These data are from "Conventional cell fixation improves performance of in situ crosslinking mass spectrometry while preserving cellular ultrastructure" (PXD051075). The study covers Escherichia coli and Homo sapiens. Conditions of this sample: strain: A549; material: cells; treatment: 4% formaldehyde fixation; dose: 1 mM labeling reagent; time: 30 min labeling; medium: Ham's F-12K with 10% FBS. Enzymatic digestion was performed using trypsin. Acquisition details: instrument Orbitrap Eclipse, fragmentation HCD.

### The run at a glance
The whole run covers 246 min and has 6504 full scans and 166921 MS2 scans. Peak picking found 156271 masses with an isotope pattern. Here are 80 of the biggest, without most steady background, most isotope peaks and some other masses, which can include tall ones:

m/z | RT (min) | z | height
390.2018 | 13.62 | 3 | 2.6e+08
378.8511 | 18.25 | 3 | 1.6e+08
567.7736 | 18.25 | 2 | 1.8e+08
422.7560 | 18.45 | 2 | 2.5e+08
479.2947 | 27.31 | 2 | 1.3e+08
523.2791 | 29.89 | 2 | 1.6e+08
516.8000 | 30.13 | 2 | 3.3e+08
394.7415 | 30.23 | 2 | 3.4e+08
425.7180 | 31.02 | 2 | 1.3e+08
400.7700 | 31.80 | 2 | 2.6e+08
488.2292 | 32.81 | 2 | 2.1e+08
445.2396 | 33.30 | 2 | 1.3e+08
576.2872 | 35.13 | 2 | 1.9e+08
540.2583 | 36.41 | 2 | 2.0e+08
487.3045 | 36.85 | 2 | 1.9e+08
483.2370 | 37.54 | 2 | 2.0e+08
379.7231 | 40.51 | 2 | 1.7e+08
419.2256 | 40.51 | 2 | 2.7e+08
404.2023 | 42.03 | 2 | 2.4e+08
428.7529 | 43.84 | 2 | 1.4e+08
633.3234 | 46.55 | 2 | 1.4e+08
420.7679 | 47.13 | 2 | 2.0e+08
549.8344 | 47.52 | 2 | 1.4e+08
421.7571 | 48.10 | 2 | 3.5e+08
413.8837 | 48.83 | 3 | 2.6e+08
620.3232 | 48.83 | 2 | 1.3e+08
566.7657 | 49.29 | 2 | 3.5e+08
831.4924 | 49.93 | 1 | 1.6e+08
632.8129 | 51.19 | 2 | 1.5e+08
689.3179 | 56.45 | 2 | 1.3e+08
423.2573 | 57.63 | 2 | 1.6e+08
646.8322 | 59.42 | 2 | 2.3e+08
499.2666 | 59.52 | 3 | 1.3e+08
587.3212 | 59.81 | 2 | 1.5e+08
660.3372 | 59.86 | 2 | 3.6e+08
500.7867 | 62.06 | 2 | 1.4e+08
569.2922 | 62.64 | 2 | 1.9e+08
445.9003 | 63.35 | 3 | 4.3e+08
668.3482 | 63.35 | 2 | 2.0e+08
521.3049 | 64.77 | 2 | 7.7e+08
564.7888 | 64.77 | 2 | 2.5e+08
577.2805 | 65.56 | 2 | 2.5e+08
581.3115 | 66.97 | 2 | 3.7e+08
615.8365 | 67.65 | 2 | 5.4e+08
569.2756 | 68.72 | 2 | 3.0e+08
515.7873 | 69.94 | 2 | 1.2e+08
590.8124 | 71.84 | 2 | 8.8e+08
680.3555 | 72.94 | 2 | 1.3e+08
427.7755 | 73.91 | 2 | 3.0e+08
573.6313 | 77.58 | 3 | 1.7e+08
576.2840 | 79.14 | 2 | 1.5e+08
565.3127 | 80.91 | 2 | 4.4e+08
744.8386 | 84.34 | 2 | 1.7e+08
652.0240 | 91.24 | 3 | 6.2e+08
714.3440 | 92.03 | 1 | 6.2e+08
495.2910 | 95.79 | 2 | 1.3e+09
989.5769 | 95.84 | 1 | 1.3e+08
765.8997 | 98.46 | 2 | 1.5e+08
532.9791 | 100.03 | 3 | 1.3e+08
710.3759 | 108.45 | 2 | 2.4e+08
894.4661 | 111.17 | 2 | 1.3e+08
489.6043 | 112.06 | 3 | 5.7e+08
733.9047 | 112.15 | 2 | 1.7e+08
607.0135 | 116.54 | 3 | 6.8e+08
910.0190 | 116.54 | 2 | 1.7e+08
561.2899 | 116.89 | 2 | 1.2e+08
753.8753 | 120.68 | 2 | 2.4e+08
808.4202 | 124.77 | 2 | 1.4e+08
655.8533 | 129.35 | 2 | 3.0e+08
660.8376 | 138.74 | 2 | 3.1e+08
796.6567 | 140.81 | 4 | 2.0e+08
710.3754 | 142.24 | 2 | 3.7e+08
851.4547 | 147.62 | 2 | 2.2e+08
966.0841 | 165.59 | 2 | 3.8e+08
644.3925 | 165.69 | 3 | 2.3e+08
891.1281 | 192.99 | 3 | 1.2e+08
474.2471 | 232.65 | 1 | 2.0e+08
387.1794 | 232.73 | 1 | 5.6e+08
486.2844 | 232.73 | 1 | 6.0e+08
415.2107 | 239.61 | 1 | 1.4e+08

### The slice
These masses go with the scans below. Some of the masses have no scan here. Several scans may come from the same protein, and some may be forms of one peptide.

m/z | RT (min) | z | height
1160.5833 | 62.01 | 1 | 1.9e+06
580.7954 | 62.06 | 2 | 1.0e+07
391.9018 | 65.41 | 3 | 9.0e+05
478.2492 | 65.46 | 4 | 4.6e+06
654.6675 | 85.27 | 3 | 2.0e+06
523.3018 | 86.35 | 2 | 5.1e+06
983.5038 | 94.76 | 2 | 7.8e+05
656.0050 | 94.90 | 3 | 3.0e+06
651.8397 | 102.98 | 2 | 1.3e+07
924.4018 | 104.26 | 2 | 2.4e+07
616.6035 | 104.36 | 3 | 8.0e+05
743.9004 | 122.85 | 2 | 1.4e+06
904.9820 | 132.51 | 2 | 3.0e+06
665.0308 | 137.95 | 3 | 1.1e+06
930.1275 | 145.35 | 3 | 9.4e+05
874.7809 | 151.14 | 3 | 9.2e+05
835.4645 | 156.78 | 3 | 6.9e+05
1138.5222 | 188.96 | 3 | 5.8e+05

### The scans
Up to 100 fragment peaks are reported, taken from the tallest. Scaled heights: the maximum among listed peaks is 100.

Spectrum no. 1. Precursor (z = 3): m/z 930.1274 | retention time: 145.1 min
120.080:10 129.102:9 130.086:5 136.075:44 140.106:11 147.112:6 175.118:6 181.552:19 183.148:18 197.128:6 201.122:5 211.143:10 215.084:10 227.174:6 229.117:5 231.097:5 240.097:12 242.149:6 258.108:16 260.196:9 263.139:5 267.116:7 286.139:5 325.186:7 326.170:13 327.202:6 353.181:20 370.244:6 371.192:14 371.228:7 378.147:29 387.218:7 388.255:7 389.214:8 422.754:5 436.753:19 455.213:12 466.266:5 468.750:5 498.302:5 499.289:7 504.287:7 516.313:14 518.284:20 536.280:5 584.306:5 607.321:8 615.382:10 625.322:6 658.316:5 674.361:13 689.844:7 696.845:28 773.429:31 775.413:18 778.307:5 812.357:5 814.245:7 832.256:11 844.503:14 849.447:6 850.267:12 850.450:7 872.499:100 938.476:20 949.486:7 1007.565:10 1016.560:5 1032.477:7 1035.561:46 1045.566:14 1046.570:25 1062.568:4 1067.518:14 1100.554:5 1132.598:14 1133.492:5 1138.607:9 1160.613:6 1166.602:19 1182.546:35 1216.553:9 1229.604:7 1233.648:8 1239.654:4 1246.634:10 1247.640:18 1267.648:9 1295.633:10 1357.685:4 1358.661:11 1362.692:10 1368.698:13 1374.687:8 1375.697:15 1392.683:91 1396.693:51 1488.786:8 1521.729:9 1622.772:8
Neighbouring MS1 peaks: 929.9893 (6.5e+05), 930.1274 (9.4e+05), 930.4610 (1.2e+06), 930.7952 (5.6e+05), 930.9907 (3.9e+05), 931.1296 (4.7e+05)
Best hit: K[+56.0262]RGFEVVYMTEPIDEYC[+57.0215]VQQLK (very likely, 90%)
From: Heat shock protein HSP 90-beta (HSP90AB1, P08238)
Fragment annotation:
120.080  immonium F
129.102  y1-H2O
130.086  y1-NH3
136.075  immonium Y
147.112  y1
183.148  internal-PI-CO
201.122  internal-EV-CO
211.143  internal-PI
229.117  internal-EV
231.097  internal-TE
242.149  internal-QL
260.196  y2
263.139  internal-VY
326.170  internal-PID
370.244  y3-H2O
371.228  y3-NH3
387.218  b6²⁺
388.255  y3
436.753  b7²⁺
455.213  internal-EPID
498.302  y4-H2O
499.289  y4-NH3
516.313  y4
518.284  b8²⁺
615.382  y5
625.322  b10-H2O²⁺
674.361  b5
689.844  b11-H2O²⁺
696.845  y11²⁺
773.429  b6
775.413  y6
778.307  internal-PIDEYC[+57.0215]
844.503  a7
872.499  b7
938.476  y7
1007.565  a8
1035.561  b8
1067.518  y8
1138.607  a9
1166.602  b9
1182.546  y9
1239.654  a10
1267.648  b10
1295.633  y10
1368.698  a11
1392.683  y11
1396.693  b11
1521.729  y12
1622.772  y13

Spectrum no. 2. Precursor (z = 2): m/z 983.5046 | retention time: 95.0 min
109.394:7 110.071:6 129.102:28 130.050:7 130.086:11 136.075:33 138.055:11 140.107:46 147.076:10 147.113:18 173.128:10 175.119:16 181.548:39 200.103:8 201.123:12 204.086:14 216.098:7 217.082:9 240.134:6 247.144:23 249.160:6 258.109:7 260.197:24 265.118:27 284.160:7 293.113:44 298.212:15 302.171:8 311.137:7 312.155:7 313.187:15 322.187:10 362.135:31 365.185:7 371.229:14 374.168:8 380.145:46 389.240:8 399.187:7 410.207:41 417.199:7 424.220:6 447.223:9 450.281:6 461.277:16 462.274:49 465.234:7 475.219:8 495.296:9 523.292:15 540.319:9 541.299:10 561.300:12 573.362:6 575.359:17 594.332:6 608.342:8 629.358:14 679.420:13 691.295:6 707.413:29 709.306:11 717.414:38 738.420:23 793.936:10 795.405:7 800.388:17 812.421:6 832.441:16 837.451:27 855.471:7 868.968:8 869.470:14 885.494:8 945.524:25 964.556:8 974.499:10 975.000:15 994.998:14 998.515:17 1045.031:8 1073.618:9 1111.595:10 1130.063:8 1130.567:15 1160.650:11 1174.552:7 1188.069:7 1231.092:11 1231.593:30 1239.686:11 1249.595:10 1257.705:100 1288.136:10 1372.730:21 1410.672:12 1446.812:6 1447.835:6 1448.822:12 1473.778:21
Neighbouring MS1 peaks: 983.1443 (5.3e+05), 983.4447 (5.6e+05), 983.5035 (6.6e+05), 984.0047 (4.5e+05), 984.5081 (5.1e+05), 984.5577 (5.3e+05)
Best hit: YESLTDPSKLDSGK[+56.0262]ELK (very likely, 90%)
From: Heat shock protein HSP 90-beta (HSP90AB1, P08238) (or a close relative)
Fragment annotation:
129.102  y1-H2O
130.086  y1-NH3
136.075  immonium Y
147.113  y1
173.128  internal-SL-CO
201.123  internal-SL
217.082  internal-ES
260.197  y2
265.118  a2
284.160  internal-SLT-H2O
293.113  b2
302.171  internal-SLT
313.187  internal-PSK
362.135  b3-H2O
371.229  y3-H2O
380.145  b3
389.240  y3
417.199  internal-SLTD
475.219  b4-H2O
541.299  internal-PSKLD
573.362  y4
629.358  y11²⁺
691.295  b6-H2O
709.306  b6
717.414  y6
793.936  y14²⁺
832.441  y7
837.451  y15²⁺
945.524  y8
974.499  p-H2O²⁺
975.000  p-NH3²⁺
1073.618  y9
1160.650  y10
1231.593  b11-H2O
1239.686  y11-H2O
1249.595  b11
1257.705  y11
1372.730  y12
1473.778  y13

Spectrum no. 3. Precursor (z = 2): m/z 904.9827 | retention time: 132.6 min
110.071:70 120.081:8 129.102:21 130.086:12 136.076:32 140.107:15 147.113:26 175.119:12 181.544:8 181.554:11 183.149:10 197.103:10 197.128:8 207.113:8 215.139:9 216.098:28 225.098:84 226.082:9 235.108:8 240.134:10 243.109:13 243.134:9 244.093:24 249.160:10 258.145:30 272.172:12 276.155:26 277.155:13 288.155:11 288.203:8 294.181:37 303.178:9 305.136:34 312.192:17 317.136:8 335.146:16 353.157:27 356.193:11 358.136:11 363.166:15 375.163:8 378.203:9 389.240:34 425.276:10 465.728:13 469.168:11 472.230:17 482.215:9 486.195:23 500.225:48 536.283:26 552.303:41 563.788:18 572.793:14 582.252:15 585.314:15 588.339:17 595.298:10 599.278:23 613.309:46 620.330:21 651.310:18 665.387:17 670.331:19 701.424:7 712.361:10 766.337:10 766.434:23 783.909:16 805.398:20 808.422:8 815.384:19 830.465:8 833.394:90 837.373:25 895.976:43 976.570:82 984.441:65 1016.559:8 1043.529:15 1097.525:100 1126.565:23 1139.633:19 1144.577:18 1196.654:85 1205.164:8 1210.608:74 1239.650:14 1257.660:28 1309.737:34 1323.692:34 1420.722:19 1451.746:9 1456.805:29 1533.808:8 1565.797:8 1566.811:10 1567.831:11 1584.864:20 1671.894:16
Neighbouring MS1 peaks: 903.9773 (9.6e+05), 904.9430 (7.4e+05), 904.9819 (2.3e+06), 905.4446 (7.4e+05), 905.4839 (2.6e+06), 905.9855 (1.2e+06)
Best hit: HSQFIGYPITLYLEK (toss-up, 50%); HSQFLGYPITLYLEK (toss-up, 50%)
From: Heat shock protein HSP 90-beta (HSP90AB1, P08238) (or a close relative)
Fragment annotation, assuming the first:
110.071  immonium H
120.081  immonium F
129.102  y1-H2O
130.086  y1-NH3
136.076  immonium Y
147.113  y1
197.103  a2
197.128  internal-IT-H2O
215.139  internal-IT
216.098  internal-SQ
225.098  b2
243.134  internal-LE
249.160  internal-LY-CO
258.145  y2-H2O
276.155  y2
277.155  internal-LY
294.181  internal-PIT-H2O
312.192  internal-PIT
335.146  b3-H2O
353.157  b3
363.166  internal-SQF
378.203  internal-TLY
389.240  y3
425.276  internal-PITL
465.728  b8²⁺
472.230  a4
482.215  b4-H2O
500.225  b4
552.303  y4
563.788  b10-H2O²⁺
572.793  b10²⁺
585.314  a5
588.339  internal-PITLY
595.298  b5-H2O
613.309  b5
620.330  b11-H2O²⁺
665.387  y5
670.331  b6
701.424  internal-PITLYL
766.434  y6
805.398  a7
815.384  b7-H2O
833.394  b7
895.976  p-H2O²⁺
976.570  y8
1043.529  b9
1126.565  b10-H2O
1139.633  y9
1144.577  b10
1196.654  y10
1239.650  b11-H2O
1257.660  b11
1309.737  y11
1420.722  b12
1456.805  y12
1533.808  b13
1567.831  y13-NH3
1584.864  y13
1671.894  y14
Probable second peptide in the scan: NENQLIIFADDTYPR, 2+, precursor 904.95. Ions: y1 175.119, b2 244.093, y2 272.172, b3 358.136, b4 486.195, y4 536.283, b5 599.278, y5 651.310, b6 712.361, y6 766.337, y7 837.373, y8 984.441, y9 1097.525, y10 1210.608, y11 1323.692, y12 1451.746, y13 1565.797

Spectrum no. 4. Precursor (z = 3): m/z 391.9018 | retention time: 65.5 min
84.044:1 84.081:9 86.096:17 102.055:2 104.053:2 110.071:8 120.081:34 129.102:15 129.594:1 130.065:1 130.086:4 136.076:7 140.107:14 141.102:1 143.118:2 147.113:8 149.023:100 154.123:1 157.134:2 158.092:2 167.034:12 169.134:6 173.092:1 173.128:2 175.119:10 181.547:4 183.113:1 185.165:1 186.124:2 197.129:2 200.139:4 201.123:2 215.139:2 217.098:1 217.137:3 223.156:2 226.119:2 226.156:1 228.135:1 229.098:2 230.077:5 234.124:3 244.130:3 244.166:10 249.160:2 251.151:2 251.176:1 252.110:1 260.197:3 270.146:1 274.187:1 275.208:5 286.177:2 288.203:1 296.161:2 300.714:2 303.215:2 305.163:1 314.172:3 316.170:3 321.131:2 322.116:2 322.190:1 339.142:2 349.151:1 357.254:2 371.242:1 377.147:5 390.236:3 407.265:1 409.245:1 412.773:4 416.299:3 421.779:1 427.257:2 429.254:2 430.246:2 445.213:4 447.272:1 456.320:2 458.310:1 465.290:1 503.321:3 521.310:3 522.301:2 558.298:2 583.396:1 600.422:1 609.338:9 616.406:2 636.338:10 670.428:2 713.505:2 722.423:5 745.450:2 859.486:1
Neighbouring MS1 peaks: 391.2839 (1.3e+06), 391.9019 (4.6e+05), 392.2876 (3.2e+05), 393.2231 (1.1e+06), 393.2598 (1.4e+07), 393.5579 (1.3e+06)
Best hit: LMK[+56.0262]EILDKK (toss-up, 40%)
From: Heat shock protein HSP 90-beta (HSP90AB1, P08238) (or a close relative), if the peptide is right
Fragment annotation:
84.044  immonium E-H2O
84.081  immonium K-NH3
86.096  immonium L/I
102.055  immonium E
104.053  immonium M
129.102  y1-H2O
129.594  y2-NH3²⁺
130.086  y1-NH3
147.113  y1
217.137  a2
275.208  y2
390.236  y3
429.254  b3
465.290  y7²⁺
503.321  y4
522.301  y8-NH3²⁺
558.298  b4
616.406  y5
745.450  y6

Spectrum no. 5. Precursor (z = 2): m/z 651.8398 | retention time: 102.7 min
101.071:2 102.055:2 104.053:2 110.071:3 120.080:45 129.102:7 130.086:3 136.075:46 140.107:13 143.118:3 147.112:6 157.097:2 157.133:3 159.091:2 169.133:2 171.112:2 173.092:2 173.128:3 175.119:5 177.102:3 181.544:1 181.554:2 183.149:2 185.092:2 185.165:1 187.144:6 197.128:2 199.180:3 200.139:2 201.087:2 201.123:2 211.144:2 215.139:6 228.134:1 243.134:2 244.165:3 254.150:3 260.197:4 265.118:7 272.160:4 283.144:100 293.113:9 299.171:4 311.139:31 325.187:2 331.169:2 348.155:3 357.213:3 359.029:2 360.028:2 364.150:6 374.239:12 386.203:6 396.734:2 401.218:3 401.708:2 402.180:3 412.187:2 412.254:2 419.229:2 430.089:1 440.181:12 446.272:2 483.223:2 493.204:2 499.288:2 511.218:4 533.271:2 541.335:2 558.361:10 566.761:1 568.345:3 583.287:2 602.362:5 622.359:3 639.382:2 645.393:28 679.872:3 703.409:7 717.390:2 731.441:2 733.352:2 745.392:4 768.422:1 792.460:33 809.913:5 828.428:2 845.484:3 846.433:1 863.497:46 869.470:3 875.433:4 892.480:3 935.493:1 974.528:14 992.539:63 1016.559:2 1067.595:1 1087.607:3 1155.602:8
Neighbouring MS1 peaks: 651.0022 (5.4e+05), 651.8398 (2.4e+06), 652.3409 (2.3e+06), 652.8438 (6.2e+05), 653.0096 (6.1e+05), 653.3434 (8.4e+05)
Best hit: FYEAFSK[+56.0262]NLK (very likely, 90%)
From: Heat shock protein HSP 90-beta (HSP90AB1, P08238)
Fragment annotation:
102.055  immonium E
120.080  immonium F
129.102  y1-H2O
130.086  y1-NH3
136.075  immonium Y
147.112  y1
173.092  internal-EA-CO
200.139  internal-NL-CO
201.087  internal-EA
228.134  internal-NL
244.165  internal-SK[+56.0262]-CO
254.150  internal-SK[+56.0262]-H2O
260.197  y2
265.118  internal-YE-CO
272.160  internal-SK[+56.0262]
283.144  a2
293.113  internal-YE
299.171  internal-K[+56.0262]N
311.139  b2
348.155  internal-EAF
357.213  y3-NH3
364.150  internal-YEA
374.239  y3
386.203  internal-SK[+56.0262]N
396.734  y6²⁺
401.218  internal-FSK[+56.0262]-H2O
412.187  a3
412.254  internal-K[+56.0262]NL
419.229  internal-FSK[+56.0262]
440.181  b3
483.223  a4
493.204  b4-H2O
499.288  internal-SK[+56.0262]NL
511.218  b4
533.271  internal-FSK[+56.0262]N
541.335  y4-NH3
558.361  y4
645.393  y5
792.460  y6
845.484  y7-H2O
863.497  y7
974.528  y8-H2O
992.539  y8
1155.602  y9

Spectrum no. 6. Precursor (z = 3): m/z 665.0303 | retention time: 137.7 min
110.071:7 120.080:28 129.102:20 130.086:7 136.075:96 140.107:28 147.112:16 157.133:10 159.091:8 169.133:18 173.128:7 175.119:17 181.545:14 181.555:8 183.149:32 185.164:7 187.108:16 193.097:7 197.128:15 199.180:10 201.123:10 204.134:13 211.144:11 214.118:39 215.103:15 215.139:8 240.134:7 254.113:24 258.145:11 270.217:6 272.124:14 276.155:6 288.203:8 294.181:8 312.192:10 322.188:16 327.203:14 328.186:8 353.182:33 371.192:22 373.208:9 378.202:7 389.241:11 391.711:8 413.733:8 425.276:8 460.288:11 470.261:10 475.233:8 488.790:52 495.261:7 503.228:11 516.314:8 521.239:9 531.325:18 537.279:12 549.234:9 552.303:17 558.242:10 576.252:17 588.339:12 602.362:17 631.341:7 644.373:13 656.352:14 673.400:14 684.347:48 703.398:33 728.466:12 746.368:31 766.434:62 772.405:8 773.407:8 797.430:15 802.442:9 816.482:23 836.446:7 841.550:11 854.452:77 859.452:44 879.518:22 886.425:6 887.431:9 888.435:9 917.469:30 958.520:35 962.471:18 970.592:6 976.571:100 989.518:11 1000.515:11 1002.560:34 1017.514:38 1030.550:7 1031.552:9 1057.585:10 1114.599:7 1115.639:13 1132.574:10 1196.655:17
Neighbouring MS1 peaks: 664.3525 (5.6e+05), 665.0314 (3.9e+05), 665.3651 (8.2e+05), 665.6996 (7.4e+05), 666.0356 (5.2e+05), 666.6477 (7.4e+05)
Best hit: K[+56.0262]HSQFIGYPITLYLEK (toss-up, 45%); K[+56.0262]HSQFLGYPITLYLEK (toss-up, 45%)
From: Heat shock protein HSP 90-beta (HSP90AB1, P08238) (or a close relative)
Fragment annotation, assuming the first:
110.071  immonium H
120.080  immonium F
129.102  y1-H2O
130.086  y1-NH3
136.075  immonium Y
147.112  y1
157.133  a1
183.149  internal-PI-CO
197.128  internal-IT-H2O
211.144  internal-PI
215.139  internal-IT
258.145  y2-H2O
276.155  y2
294.181  internal-PIT-H2O
312.192  internal-PIT
322.188  b2
378.202  internal-TLY
389.241  y3
425.276  internal-PITL
488.790  y8²⁺
537.279  b4
552.303  y4
588.339  internal-PITLY
656.352  a5
684.347  b5
766.434  y6
797.430  b6
836.446  y14²⁺
854.452  b7
879.518  y7
976.571  y8
989.518  a8
1017.514  b8
1196.655  y10

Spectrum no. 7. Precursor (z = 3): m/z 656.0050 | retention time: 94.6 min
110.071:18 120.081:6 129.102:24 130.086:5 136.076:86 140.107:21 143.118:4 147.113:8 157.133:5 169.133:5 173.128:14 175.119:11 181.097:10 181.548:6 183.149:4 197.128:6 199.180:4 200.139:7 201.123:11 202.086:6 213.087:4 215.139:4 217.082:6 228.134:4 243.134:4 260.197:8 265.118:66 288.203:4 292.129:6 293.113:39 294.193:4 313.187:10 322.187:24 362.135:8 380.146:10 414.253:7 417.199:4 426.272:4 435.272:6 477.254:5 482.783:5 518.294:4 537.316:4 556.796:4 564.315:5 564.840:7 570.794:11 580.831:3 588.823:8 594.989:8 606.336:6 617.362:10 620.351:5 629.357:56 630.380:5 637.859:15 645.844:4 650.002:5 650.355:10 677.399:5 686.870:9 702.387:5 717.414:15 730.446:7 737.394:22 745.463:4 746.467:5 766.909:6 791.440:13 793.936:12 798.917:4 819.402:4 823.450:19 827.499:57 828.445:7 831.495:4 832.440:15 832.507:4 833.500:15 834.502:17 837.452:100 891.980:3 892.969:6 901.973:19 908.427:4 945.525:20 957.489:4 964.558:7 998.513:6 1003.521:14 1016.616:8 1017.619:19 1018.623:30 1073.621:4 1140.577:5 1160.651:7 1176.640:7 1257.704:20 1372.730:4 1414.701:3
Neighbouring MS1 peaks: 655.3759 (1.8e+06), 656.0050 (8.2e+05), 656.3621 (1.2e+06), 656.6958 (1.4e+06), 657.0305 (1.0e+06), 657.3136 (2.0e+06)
Same neutral mass as scan 2, at another charge and at about the same time. The peaks in common include scan 2's y8, y9, y10, y11, y11²⁺, y12, y14²⁺ and y15²⁺.
Best hit: YESLTDPSKLDSGK[+56.0262]ELK (very likely, 90%)
From: Heat shock protein HSP 90-beta (HSP90AB1, P08238) (or a close relative)
Fragment annotation:
129.102  y1-H2O
130.086  y1-NH3
136.076  immonium Y
147.113  y1
173.128  internal-SL-CO
197.128  internal-LT-H2O
201.123  internal-SL
213.087  internal-DP
215.139  internal-LT
217.082  internal-ES
243.134  internal-EL
260.197  y2
265.118  a2
293.113  b2
313.187  internal-PSK
362.135  b3-H2O
380.146  b3
417.199  internal-SLTD
426.272  internal-PSKL
537.316  y9²⁺
580.831  y10²⁺
620.351  y11-H2O²⁺
629.357  y11²⁺
630.380  y5
650.002  p-H2O³⁺
686.870  y12²⁺
717.414  y6
737.394  y13²⁺
793.936  y14²⁺
828.445  y15-H2O²⁺
832.440  y7
837.452  y15²⁺
892.969  y16-H2O²⁺
901.973  y16²⁺
945.525  y8
1073.621  y9
1160.651  y10
1257.704  y11
1372.730  y12

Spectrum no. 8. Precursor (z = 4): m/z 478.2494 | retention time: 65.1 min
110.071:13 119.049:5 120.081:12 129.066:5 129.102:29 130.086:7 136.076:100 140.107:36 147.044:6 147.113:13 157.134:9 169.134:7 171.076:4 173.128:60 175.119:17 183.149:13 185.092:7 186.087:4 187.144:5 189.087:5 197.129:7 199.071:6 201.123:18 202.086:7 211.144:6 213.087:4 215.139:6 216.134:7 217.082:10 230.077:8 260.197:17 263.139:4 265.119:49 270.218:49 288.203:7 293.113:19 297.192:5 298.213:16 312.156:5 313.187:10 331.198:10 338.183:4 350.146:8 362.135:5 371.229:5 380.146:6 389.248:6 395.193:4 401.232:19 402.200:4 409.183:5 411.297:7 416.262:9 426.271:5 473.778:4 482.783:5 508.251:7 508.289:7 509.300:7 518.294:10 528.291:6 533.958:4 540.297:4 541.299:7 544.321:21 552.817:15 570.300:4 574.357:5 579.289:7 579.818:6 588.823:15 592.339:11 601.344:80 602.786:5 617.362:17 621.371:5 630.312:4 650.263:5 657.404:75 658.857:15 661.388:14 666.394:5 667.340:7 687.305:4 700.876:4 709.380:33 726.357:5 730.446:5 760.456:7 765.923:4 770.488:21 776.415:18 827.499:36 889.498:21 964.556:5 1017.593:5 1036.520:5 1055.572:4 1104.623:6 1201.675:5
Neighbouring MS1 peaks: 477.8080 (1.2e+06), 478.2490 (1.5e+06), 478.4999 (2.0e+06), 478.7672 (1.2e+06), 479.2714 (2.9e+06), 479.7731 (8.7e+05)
Against scan 7, the neutral mass is about 56.02 Da lighter. Recurring here: scan 7's b2, b3, y1 and y2. Shifted by that mass: scan 7's y5 to 574.357, y6 to 661.388, y7 to 776.415, y8 to 889.498, y9 to 1017.593.
Best hit: YESLTDPSKLDSGKELK (near certain, 99%)
From: Heat shock protein HSP 90-beta (HSP90AB1, P08238) (or a close relative)
Fragment annotation:
129.102  y1-H2O
130.086  y1-NH3
136.076  immonium Y
147.113  y1
260.197  y2
265.119  a2
293.113  b2
313.187  internal-PSK
331.198  y6²⁺
362.135  b3-H2O
371.229  y3-H2O
380.146  b3
401.232  y11³⁺
402.200  internal-SGKE
426.271  internal-PSKL
509.300  y9²⁺
541.299  internal-PSKLD
552.817  y10²⁺
574.357  y5
592.339  y11-H2O²⁺
601.344  y11²⁺
658.857  y12²⁺
661.388  y6
709.380  y13²⁺
765.923  y14²⁺
776.415  y7
889.498  y8
1017.593  y9
1104.623  y10
1201.675  y11
Probable second peptide in the scan: KHLEINPDHPIVETLR, 4+, precursor 478.52. Ions: y1 175.119, y2 288.203, y3 389.248, b4 508.289, y4 518.294, y5 617.362, b5 621.371, y6 730.446, y7 827.499, y8 964.556

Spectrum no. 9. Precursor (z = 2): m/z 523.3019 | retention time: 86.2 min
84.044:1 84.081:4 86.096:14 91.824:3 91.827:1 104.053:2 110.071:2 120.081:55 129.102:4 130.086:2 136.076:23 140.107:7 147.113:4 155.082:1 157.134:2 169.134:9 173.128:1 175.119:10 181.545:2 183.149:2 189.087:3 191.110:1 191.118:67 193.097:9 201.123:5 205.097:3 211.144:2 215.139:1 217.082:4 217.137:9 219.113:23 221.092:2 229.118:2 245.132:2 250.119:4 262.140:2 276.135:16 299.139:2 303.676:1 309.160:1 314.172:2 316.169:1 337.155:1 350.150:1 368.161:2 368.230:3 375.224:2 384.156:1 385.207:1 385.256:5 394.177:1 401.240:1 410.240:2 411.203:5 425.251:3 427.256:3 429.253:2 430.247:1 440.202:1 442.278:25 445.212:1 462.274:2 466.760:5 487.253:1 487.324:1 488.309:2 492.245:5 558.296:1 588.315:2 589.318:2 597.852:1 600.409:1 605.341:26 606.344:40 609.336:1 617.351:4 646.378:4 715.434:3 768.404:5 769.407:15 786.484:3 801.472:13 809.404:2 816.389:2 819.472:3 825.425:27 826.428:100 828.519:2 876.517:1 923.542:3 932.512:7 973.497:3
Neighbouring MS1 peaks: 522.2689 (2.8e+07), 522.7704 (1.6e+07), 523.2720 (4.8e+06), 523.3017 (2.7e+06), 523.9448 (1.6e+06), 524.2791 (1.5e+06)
Best hit: LMK[+56.0262]EILDK (toss-up, 40%)
From: Heat shock protein HSP 90-beta (HSP90AB1, P08238) (or a close relative), if the peptide is right
Fragment annotation:
84.044  immonium E-H2O
84.081  immonium K-NH3
86.096  immonium L/I
104.053  immonium M
129.102  y1-H2O
130.086  y1-NH3
147.113  y1
217.137  a2
245.132  b2
262.140  y2
375.224  y3
401.240  y6²⁺
429.253  b3
466.760  y7²⁺
488.309  y4
558.296  b4
617.351  y5
801.472  y6
932.512  y7

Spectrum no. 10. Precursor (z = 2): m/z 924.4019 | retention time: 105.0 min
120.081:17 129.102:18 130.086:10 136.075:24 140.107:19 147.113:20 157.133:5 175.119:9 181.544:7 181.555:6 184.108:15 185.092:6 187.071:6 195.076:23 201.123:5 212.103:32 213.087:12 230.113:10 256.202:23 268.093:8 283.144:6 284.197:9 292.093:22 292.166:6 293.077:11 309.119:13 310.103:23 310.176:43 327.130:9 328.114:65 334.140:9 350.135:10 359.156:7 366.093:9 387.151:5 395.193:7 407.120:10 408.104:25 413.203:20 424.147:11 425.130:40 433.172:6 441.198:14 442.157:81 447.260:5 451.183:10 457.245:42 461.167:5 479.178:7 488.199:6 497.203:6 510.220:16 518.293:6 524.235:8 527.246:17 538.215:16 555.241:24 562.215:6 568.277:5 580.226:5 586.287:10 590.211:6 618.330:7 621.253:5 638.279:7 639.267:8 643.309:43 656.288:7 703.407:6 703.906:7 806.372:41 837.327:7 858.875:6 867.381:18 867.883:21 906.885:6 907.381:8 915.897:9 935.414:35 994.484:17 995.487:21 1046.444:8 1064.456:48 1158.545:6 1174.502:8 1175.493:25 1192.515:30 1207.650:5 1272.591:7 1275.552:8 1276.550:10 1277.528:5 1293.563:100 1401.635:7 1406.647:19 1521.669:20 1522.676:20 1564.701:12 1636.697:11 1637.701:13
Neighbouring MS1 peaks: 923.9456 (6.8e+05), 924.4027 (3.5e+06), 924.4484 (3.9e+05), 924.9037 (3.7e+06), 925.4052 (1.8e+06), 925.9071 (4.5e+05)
Best hit: NPDDITQEEYGEFYK (near certain, 99%)
From: Heat shock protein HSP 90-beta (HSP90AB1, P08238)
Fragment annotation:
120.081  immonium F
129.102  y1-H2O
130.086  y1-NH3
136.075  immonium Y
147.113  y1
184.108  a2
185.092  internal-PD-CO
187.071  internal-GE
195.076  b2-NH3
212.103  b2
213.087  internal-PD
230.113  internal-TQ
292.166  y2-H2O
309.119  b3-H2O
310.103  b3-NH3
310.176  y2
327.130  b3
328.114  internal-PDD
334.140  internal-GEF
350.135  internal-EYG
359.156  internal-TQE
387.151  internal-QEE
424.147  b4-H2O
425.130  b4-NH3
441.198  internal-PDDI
442.157  b4
457.245  y3
479.178  internal-EEYG
488.199  internal-TQEE
497.203  internal-YGEF
527.246  a5
538.215  b5-NH3
555.241  b5
568.277  y4-H2O
586.287  y4
638.279  b6-H2O
639.267  b6-NH3
643.309  y5
656.288  b6
806.372  y6
858.875  y14-NH3²⁺
867.381  y14²⁺
867.883  y14²⁺ iso1
915.897  p-NH3²⁺
935.414  y7
1046.444  y8-H2O
1064.456  y8
1174.502  y9-H2O
1175.493  y9-NH3
1192.515  y9
1275.552  y10-H2O
1276.550  y10-H2O iso1
1293.563  y10
1406.647  y11
1521.669  y12
1522.676  y12 iso1
1636.697  y13
1637.701  y13 iso1

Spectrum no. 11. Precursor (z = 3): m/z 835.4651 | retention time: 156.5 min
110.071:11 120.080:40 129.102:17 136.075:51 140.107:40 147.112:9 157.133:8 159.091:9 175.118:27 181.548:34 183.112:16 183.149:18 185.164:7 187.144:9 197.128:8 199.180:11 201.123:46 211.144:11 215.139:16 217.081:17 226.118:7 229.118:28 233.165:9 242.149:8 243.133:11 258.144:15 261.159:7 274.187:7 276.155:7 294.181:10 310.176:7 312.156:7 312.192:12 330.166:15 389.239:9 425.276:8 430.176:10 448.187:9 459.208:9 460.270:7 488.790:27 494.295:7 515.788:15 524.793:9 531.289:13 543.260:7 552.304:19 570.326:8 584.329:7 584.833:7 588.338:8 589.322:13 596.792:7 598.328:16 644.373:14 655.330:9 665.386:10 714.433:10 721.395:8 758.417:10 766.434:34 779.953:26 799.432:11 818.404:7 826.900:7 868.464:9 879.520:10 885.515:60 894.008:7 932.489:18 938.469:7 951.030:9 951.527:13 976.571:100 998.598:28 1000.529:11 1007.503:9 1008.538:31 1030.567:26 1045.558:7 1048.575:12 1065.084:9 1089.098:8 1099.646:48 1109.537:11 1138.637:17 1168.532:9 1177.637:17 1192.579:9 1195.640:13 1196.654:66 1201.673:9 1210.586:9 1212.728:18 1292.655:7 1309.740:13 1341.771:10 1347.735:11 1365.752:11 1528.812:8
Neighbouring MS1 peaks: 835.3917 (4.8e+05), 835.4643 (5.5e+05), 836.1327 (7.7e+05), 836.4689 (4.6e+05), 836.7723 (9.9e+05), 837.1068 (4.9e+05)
Best hit: EVVK[+56.0262]K[+56.0262]HSQFIGYPITLYLEK (very likely, 90%)
From: Heat shock protein HSP 90-beta (HSP90AB1, P08238) (or a close relative)
Fragment annotation:
110.071  immonium H
120.080  immonium F
129.102  y1-H2O
136.075  immonium Y
147.112  y1
183.149  internal-PI-CO
187.144  internal-IT-CO
197.128  internal-IT-H2O
201.123  a2
211.144  internal-PI
215.139  internal-IT
229.118  b2
233.165  internal-FI-CO
243.133  internal-LE
258.144  y2-H2O
261.159  internal-FI
276.155  y2
294.181  internal-PIT-H2O
310.176  b3-H2O
312.192  internal-PIT
389.239  y3
425.276  internal-PITL
488.790  y8²⁺
494.295  b4-H2O
515.788  b8-H2O²⁺
524.793  b8²⁺
552.304  y4
570.326  y9²⁺
588.338  internal-PITLY
589.322  b9-H2O²⁺
598.328  b9²⁺
665.386  y5
766.434  y6
879.520  y7
976.571  y8
1030.567  b8-H2O
1048.575  b8
1089.098  y17²⁺
1138.637  y18²⁺
1177.637  b9-H2O
1195.640  b9
1196.654  y10
1309.740  y11
1347.735  b11-H2O
1365.752  b11
1528.812  b12

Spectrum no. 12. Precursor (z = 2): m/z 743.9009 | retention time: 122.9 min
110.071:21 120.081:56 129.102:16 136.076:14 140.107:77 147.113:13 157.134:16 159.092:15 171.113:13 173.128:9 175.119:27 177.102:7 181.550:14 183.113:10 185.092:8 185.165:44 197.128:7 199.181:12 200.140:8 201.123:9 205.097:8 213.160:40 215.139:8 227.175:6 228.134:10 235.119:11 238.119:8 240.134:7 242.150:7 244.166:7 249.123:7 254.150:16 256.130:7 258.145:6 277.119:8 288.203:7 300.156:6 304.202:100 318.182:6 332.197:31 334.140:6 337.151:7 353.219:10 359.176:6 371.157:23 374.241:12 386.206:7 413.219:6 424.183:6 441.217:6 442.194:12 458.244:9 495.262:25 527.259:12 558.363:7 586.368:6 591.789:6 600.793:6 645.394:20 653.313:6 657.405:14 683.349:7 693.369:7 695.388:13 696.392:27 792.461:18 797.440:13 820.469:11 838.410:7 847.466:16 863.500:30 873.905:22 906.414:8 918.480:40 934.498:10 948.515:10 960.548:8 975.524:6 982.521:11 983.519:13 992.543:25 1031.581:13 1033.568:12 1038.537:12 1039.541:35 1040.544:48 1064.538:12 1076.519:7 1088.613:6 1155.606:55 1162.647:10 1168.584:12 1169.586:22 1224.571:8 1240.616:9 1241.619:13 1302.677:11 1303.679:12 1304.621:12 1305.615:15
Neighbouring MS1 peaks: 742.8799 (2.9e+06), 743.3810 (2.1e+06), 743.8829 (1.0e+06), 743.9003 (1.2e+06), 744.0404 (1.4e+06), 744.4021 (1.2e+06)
Compared with scan 5, the neutral mass is about 184.12 Da heavier. Recurring here: scan 5's y1, y3, y4, y5, y6, y7, y8 and y9. Moved by the same mass: that scan's b2 to 495.262 (b3 here).
Best hit: K[+56.0262]FYEAFSK[+56.0262]NLK (very likely, 90%)
From: Heat shock protein HSP 90-beta (HSP90AB1, P08238)
Fragment annotation:
120.081  immonium F
129.102  y1-H2O
136.076  immonium Y
147.113  y1
157.134  a1
304.202  a2
332.197  b2
374.241  y3
386.206  internal-SK[+56.0262]N
495.262  b3
558.363  y4
645.394  y5
792.461  y6
863.500  y7
975.524  y8-NH3
992.543  y8
1155.606  y9
1302.677  y10
1303.679  y10 iso1

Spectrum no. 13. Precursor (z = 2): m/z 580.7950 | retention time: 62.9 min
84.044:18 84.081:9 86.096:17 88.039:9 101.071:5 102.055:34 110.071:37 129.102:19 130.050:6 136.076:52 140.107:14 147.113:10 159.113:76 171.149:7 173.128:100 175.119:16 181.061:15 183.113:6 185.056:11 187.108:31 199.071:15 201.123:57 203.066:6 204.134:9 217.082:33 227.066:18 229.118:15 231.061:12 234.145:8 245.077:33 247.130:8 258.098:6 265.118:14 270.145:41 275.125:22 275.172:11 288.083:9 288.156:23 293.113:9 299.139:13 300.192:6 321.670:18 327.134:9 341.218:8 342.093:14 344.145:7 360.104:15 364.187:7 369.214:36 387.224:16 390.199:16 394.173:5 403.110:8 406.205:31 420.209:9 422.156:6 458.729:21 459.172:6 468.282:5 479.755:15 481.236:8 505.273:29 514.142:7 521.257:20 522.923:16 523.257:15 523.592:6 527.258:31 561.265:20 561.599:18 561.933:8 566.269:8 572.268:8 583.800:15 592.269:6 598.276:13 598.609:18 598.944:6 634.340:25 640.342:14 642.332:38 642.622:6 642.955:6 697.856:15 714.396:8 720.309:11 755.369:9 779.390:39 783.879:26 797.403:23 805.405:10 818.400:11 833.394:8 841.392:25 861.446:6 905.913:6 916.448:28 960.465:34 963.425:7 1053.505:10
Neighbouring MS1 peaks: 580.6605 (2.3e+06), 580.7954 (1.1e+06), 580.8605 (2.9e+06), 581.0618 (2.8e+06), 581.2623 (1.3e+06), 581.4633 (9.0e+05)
Best hit: SIYYITGESK (near certain, 99%)
From: Heat shock protein HSP 90-beta (HSP90AB1, P08238) (or a close relative)
Fragment annotation:
84.044  immonium E-H2O
84.081  immonium K-NH3
86.096  immonium L/I
102.055  immonium E
129.102  y1-H2O
136.076  immonium Y
147.113  y1
173.128  a2
183.113  b2-H2O
201.123  b2
234.145  y2
364.187  b3
390.199  y7-H2O²⁺
420.209  y4
521.257  y5
634.340  y6
779.390  y7-H2O
797.403  y7
960.465  y8
Probable second peptide in the scan: SVTVVEDDEDEDGDDLLHHHHVSGSR, 5+, precursor 580.66. Ions: y1 175.119, b2 187.108, b3 288.156, b4 387.224, y4 406.205, y5 505.273, y6 642.332, y8 916.448, y9 1053.505

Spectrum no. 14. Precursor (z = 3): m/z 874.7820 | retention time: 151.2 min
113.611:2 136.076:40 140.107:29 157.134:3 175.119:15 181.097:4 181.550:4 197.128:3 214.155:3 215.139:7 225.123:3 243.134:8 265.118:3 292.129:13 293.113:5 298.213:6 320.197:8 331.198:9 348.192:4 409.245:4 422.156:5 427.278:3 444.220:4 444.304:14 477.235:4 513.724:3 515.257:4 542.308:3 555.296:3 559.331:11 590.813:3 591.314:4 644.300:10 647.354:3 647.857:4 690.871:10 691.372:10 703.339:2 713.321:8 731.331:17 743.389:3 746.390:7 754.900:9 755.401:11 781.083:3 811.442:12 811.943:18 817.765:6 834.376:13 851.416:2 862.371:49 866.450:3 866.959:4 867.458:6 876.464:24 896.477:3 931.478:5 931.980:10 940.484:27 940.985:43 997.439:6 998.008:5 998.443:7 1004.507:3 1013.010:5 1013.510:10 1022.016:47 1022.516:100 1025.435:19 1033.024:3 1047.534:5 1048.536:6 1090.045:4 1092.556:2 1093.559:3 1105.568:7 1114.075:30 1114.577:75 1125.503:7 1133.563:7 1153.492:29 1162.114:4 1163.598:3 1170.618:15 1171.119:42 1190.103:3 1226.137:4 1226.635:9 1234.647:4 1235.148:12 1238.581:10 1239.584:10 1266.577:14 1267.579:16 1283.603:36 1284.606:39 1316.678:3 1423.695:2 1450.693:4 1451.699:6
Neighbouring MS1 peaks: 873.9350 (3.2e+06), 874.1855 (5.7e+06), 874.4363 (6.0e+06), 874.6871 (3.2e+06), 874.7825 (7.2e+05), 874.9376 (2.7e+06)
Best hit: ELISNASDALDKIRYESLTDPSK[+56.0262] picked at isotope +1 (long shot, 20%); ELISNASDALDK[+56.0262]IRYESLTDPSK picked at isotope +1 (long shot, 15%)
From: Heat shock protein HSP 90-beta (HSP90AB1, P08238) (or a close relative), if the peptide is right
Fragment annotation, assuming the first:
136.076  immonium Y
215.139  a2
225.123  b2-H2O
243.134  b2
754.900  b14-H2O²⁺
755.401  b14-NH3²⁺
896.477  y15²⁺
1033.024  y18²⁺
1090.045  y19²⁺
1133.563  y20²⁺
1190.103  y21²⁺

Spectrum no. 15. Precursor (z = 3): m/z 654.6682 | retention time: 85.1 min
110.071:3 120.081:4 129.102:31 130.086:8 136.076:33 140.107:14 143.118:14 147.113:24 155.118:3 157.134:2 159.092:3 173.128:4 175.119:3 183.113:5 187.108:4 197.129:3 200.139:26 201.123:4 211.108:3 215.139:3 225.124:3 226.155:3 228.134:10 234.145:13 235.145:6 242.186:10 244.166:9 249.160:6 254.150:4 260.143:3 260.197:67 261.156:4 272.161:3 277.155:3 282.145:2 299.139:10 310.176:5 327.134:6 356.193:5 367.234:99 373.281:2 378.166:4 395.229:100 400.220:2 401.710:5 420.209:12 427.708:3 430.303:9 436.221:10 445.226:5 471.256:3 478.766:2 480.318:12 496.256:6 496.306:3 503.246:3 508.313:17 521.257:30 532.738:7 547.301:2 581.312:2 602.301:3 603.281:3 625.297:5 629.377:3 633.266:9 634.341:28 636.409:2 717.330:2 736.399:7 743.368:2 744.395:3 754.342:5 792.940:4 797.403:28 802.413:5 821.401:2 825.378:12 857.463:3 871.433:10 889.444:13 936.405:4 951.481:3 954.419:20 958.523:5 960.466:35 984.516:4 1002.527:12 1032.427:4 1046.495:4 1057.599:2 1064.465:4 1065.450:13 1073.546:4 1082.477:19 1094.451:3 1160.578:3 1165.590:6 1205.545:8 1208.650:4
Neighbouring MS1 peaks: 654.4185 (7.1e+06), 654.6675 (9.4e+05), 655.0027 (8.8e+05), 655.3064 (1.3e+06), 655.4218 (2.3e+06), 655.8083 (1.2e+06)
Relative to scan 13, this peptide measures about 801.41 Da heavier. The peaks in common include that scan's y1, y2, y4, y5, y6, y7 and y8. Shifted by that mass: that scan's b2 to 1002.527 (b8 here), b3 to 1165.590 (b9 here).
Best hit: MKETQK[+56.0262]SIYYITGESK (very likely, 90%)
From: Heat shock protein HSP 90-beta (HSP90AB1, P08238)
Fragment annotation:
129.102  y1-H2O
130.086  y1-NH3
136.076  immonium Y
147.113  y1
234.145  y2
254.150  internal-ITG-H2O
260.143  b2
272.161  internal-ITG
400.220  internal-QK[+56.0262]S
401.710  b6²⁺
420.209  y4
436.221  b7-H2O²⁺
445.226  b7²⁺
503.246  y5-H2O
521.257  y5
634.341  y6
797.403  y7
802.413  b6
871.433  b7-H2O
889.444  b7
960.466  y8
984.516  b8-H2O
1002.527  b8
1073.546  y9
1160.578  y10
1165.590  b9

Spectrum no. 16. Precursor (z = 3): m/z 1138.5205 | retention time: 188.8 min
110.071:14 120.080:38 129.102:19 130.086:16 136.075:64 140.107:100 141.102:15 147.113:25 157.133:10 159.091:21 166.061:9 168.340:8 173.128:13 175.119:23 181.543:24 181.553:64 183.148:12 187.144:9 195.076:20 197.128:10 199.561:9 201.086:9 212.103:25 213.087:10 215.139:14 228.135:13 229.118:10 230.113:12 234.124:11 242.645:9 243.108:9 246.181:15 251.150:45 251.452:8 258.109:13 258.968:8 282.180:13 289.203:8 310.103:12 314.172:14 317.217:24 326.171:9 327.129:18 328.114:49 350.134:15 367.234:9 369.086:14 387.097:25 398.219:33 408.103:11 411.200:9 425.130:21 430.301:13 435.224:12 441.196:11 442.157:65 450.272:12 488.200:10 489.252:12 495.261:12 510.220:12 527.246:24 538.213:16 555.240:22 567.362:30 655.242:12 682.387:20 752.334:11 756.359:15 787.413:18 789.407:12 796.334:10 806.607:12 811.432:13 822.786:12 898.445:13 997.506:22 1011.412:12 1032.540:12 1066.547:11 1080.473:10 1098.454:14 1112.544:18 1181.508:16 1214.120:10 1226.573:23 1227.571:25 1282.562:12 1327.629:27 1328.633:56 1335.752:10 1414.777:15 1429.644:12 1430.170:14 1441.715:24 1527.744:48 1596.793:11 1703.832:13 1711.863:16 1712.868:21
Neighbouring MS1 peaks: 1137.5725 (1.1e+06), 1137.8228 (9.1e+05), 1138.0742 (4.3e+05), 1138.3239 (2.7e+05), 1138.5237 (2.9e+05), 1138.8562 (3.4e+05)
Best hit: NPDDITQEEYGEFYK[+56.0262]SLTNDWEDHLAVK picked at isotope +1 (very likely, 90%)
From: Heat shock protein HSP 90-beta (HSP90AB1, P08238)
Fragment annotation:
110.071  immonium H
120.080  immonium F
129.102  y1-H2O
130.086  y1-NH3
136.075  immonium Y
147.113  y1
159.091  immonium W
195.076  b2-NH3
212.103  b2
246.181  y2
310.103  b3-NH3
317.217  y3
327.129  b3
328.114  internal-PDD
350.134  internal-EYG
425.130  b4-NH3
430.301  y4
435.224  internal-YK[+56.0262]S
441.196  internal-PDDI
442.157  b4
488.200  internal-TQEE
495.261  internal-FYK[+56.0262]
527.246  a5
538.213  b5-NH3
555.240  b5
567.362  y5
682.387  y6
811.432  y7
997.506  y8
1112.544  y9
1226.573  y10
1227.571  y10 iso1
1327.629  y11
1328.633  y11 iso1
1527.744  y13
1711.863  y14
1712.868  y14 iso1

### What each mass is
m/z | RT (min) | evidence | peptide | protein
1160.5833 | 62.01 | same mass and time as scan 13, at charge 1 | SIYYITGESK | HSP90AB1 (or a close relative)
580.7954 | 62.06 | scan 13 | SIYYITGESK | HSP90AB1 (or a close relative)
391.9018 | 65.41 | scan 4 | LMK[+56.0262]EILDKK (only a guess) | HSP90AB1 (or a close relative), if the peptide is right
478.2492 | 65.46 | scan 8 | YESLTDPSKLDSGKELK | HSP90AB1 (or a close relative)
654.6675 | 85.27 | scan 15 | MKETQK[+56.0262]SIYYITGESK | HSP90AB1
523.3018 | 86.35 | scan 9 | LMK[+56.0262]EILDK (only a guess) | HSP90AB1 (or a close relative), if the peptide is right
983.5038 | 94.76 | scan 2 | YESLTDPSKLDSGK[+56.0262]ELK | HSP90AB1 (or a close relative)
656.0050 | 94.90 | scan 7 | YESLTDPSKLDSGK[+56.0262]ELK | HSP90AB1 (or a close relative)
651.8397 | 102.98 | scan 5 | FYEAFSK[+56.0262]NLK | HSP90AB1
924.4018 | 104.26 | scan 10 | NPDDITQEEYGEFYK | HSP90AB1
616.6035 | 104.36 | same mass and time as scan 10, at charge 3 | NPDDITQEEYGEFYK | HSP90AB1
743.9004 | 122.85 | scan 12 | K[+56.0262]FYEAFSK[+56.0262]NLK | HSP90AB1
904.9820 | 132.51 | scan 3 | HSQFIGYPITLYLEK (I or L uncertain) | HSP90AB1 (or a close relative)
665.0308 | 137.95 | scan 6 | K[+56.0262]HSQFIGYPITLYLEK (I or L uncertain) | HSP90AB1 (or a close relative)
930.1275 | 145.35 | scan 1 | K[+56.0262]RGFEVVYMTEPIDEYC[+57.0215]VQQLK | HSP90AB1
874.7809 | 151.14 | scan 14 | ELISNASDALDKIRYESLTDPSK[+56.0262] picked at isotope +1 (only a guess) | HSP90AB1 (or a close relative), if the peptide is right
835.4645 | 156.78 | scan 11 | EVVK[+56.0262]K[+56.0262]HSQFIGYPITLYLEK | HSP90AB1 (or a close relative)
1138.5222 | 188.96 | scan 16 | NPDDITQEEYGEFYK[+56.0262]SLTNDWEDHLAVK picked at isotope +1 | HSP90AB1

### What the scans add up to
- Scans 1, 2, 3, 5, 6, 7, 8, 10, 11, 12, 13, 15 and 16: 11 peptides of Heat shock protein HSP 90-beta (HSP90AB1, P08238). These scans cover residues 56-72, 200-219, 292-319, 428-438, 476-491 and 505-526 of its 724 residues. 5 of the peptides could also come from a close relative. Scans 4, 9 and 14 may belong here too.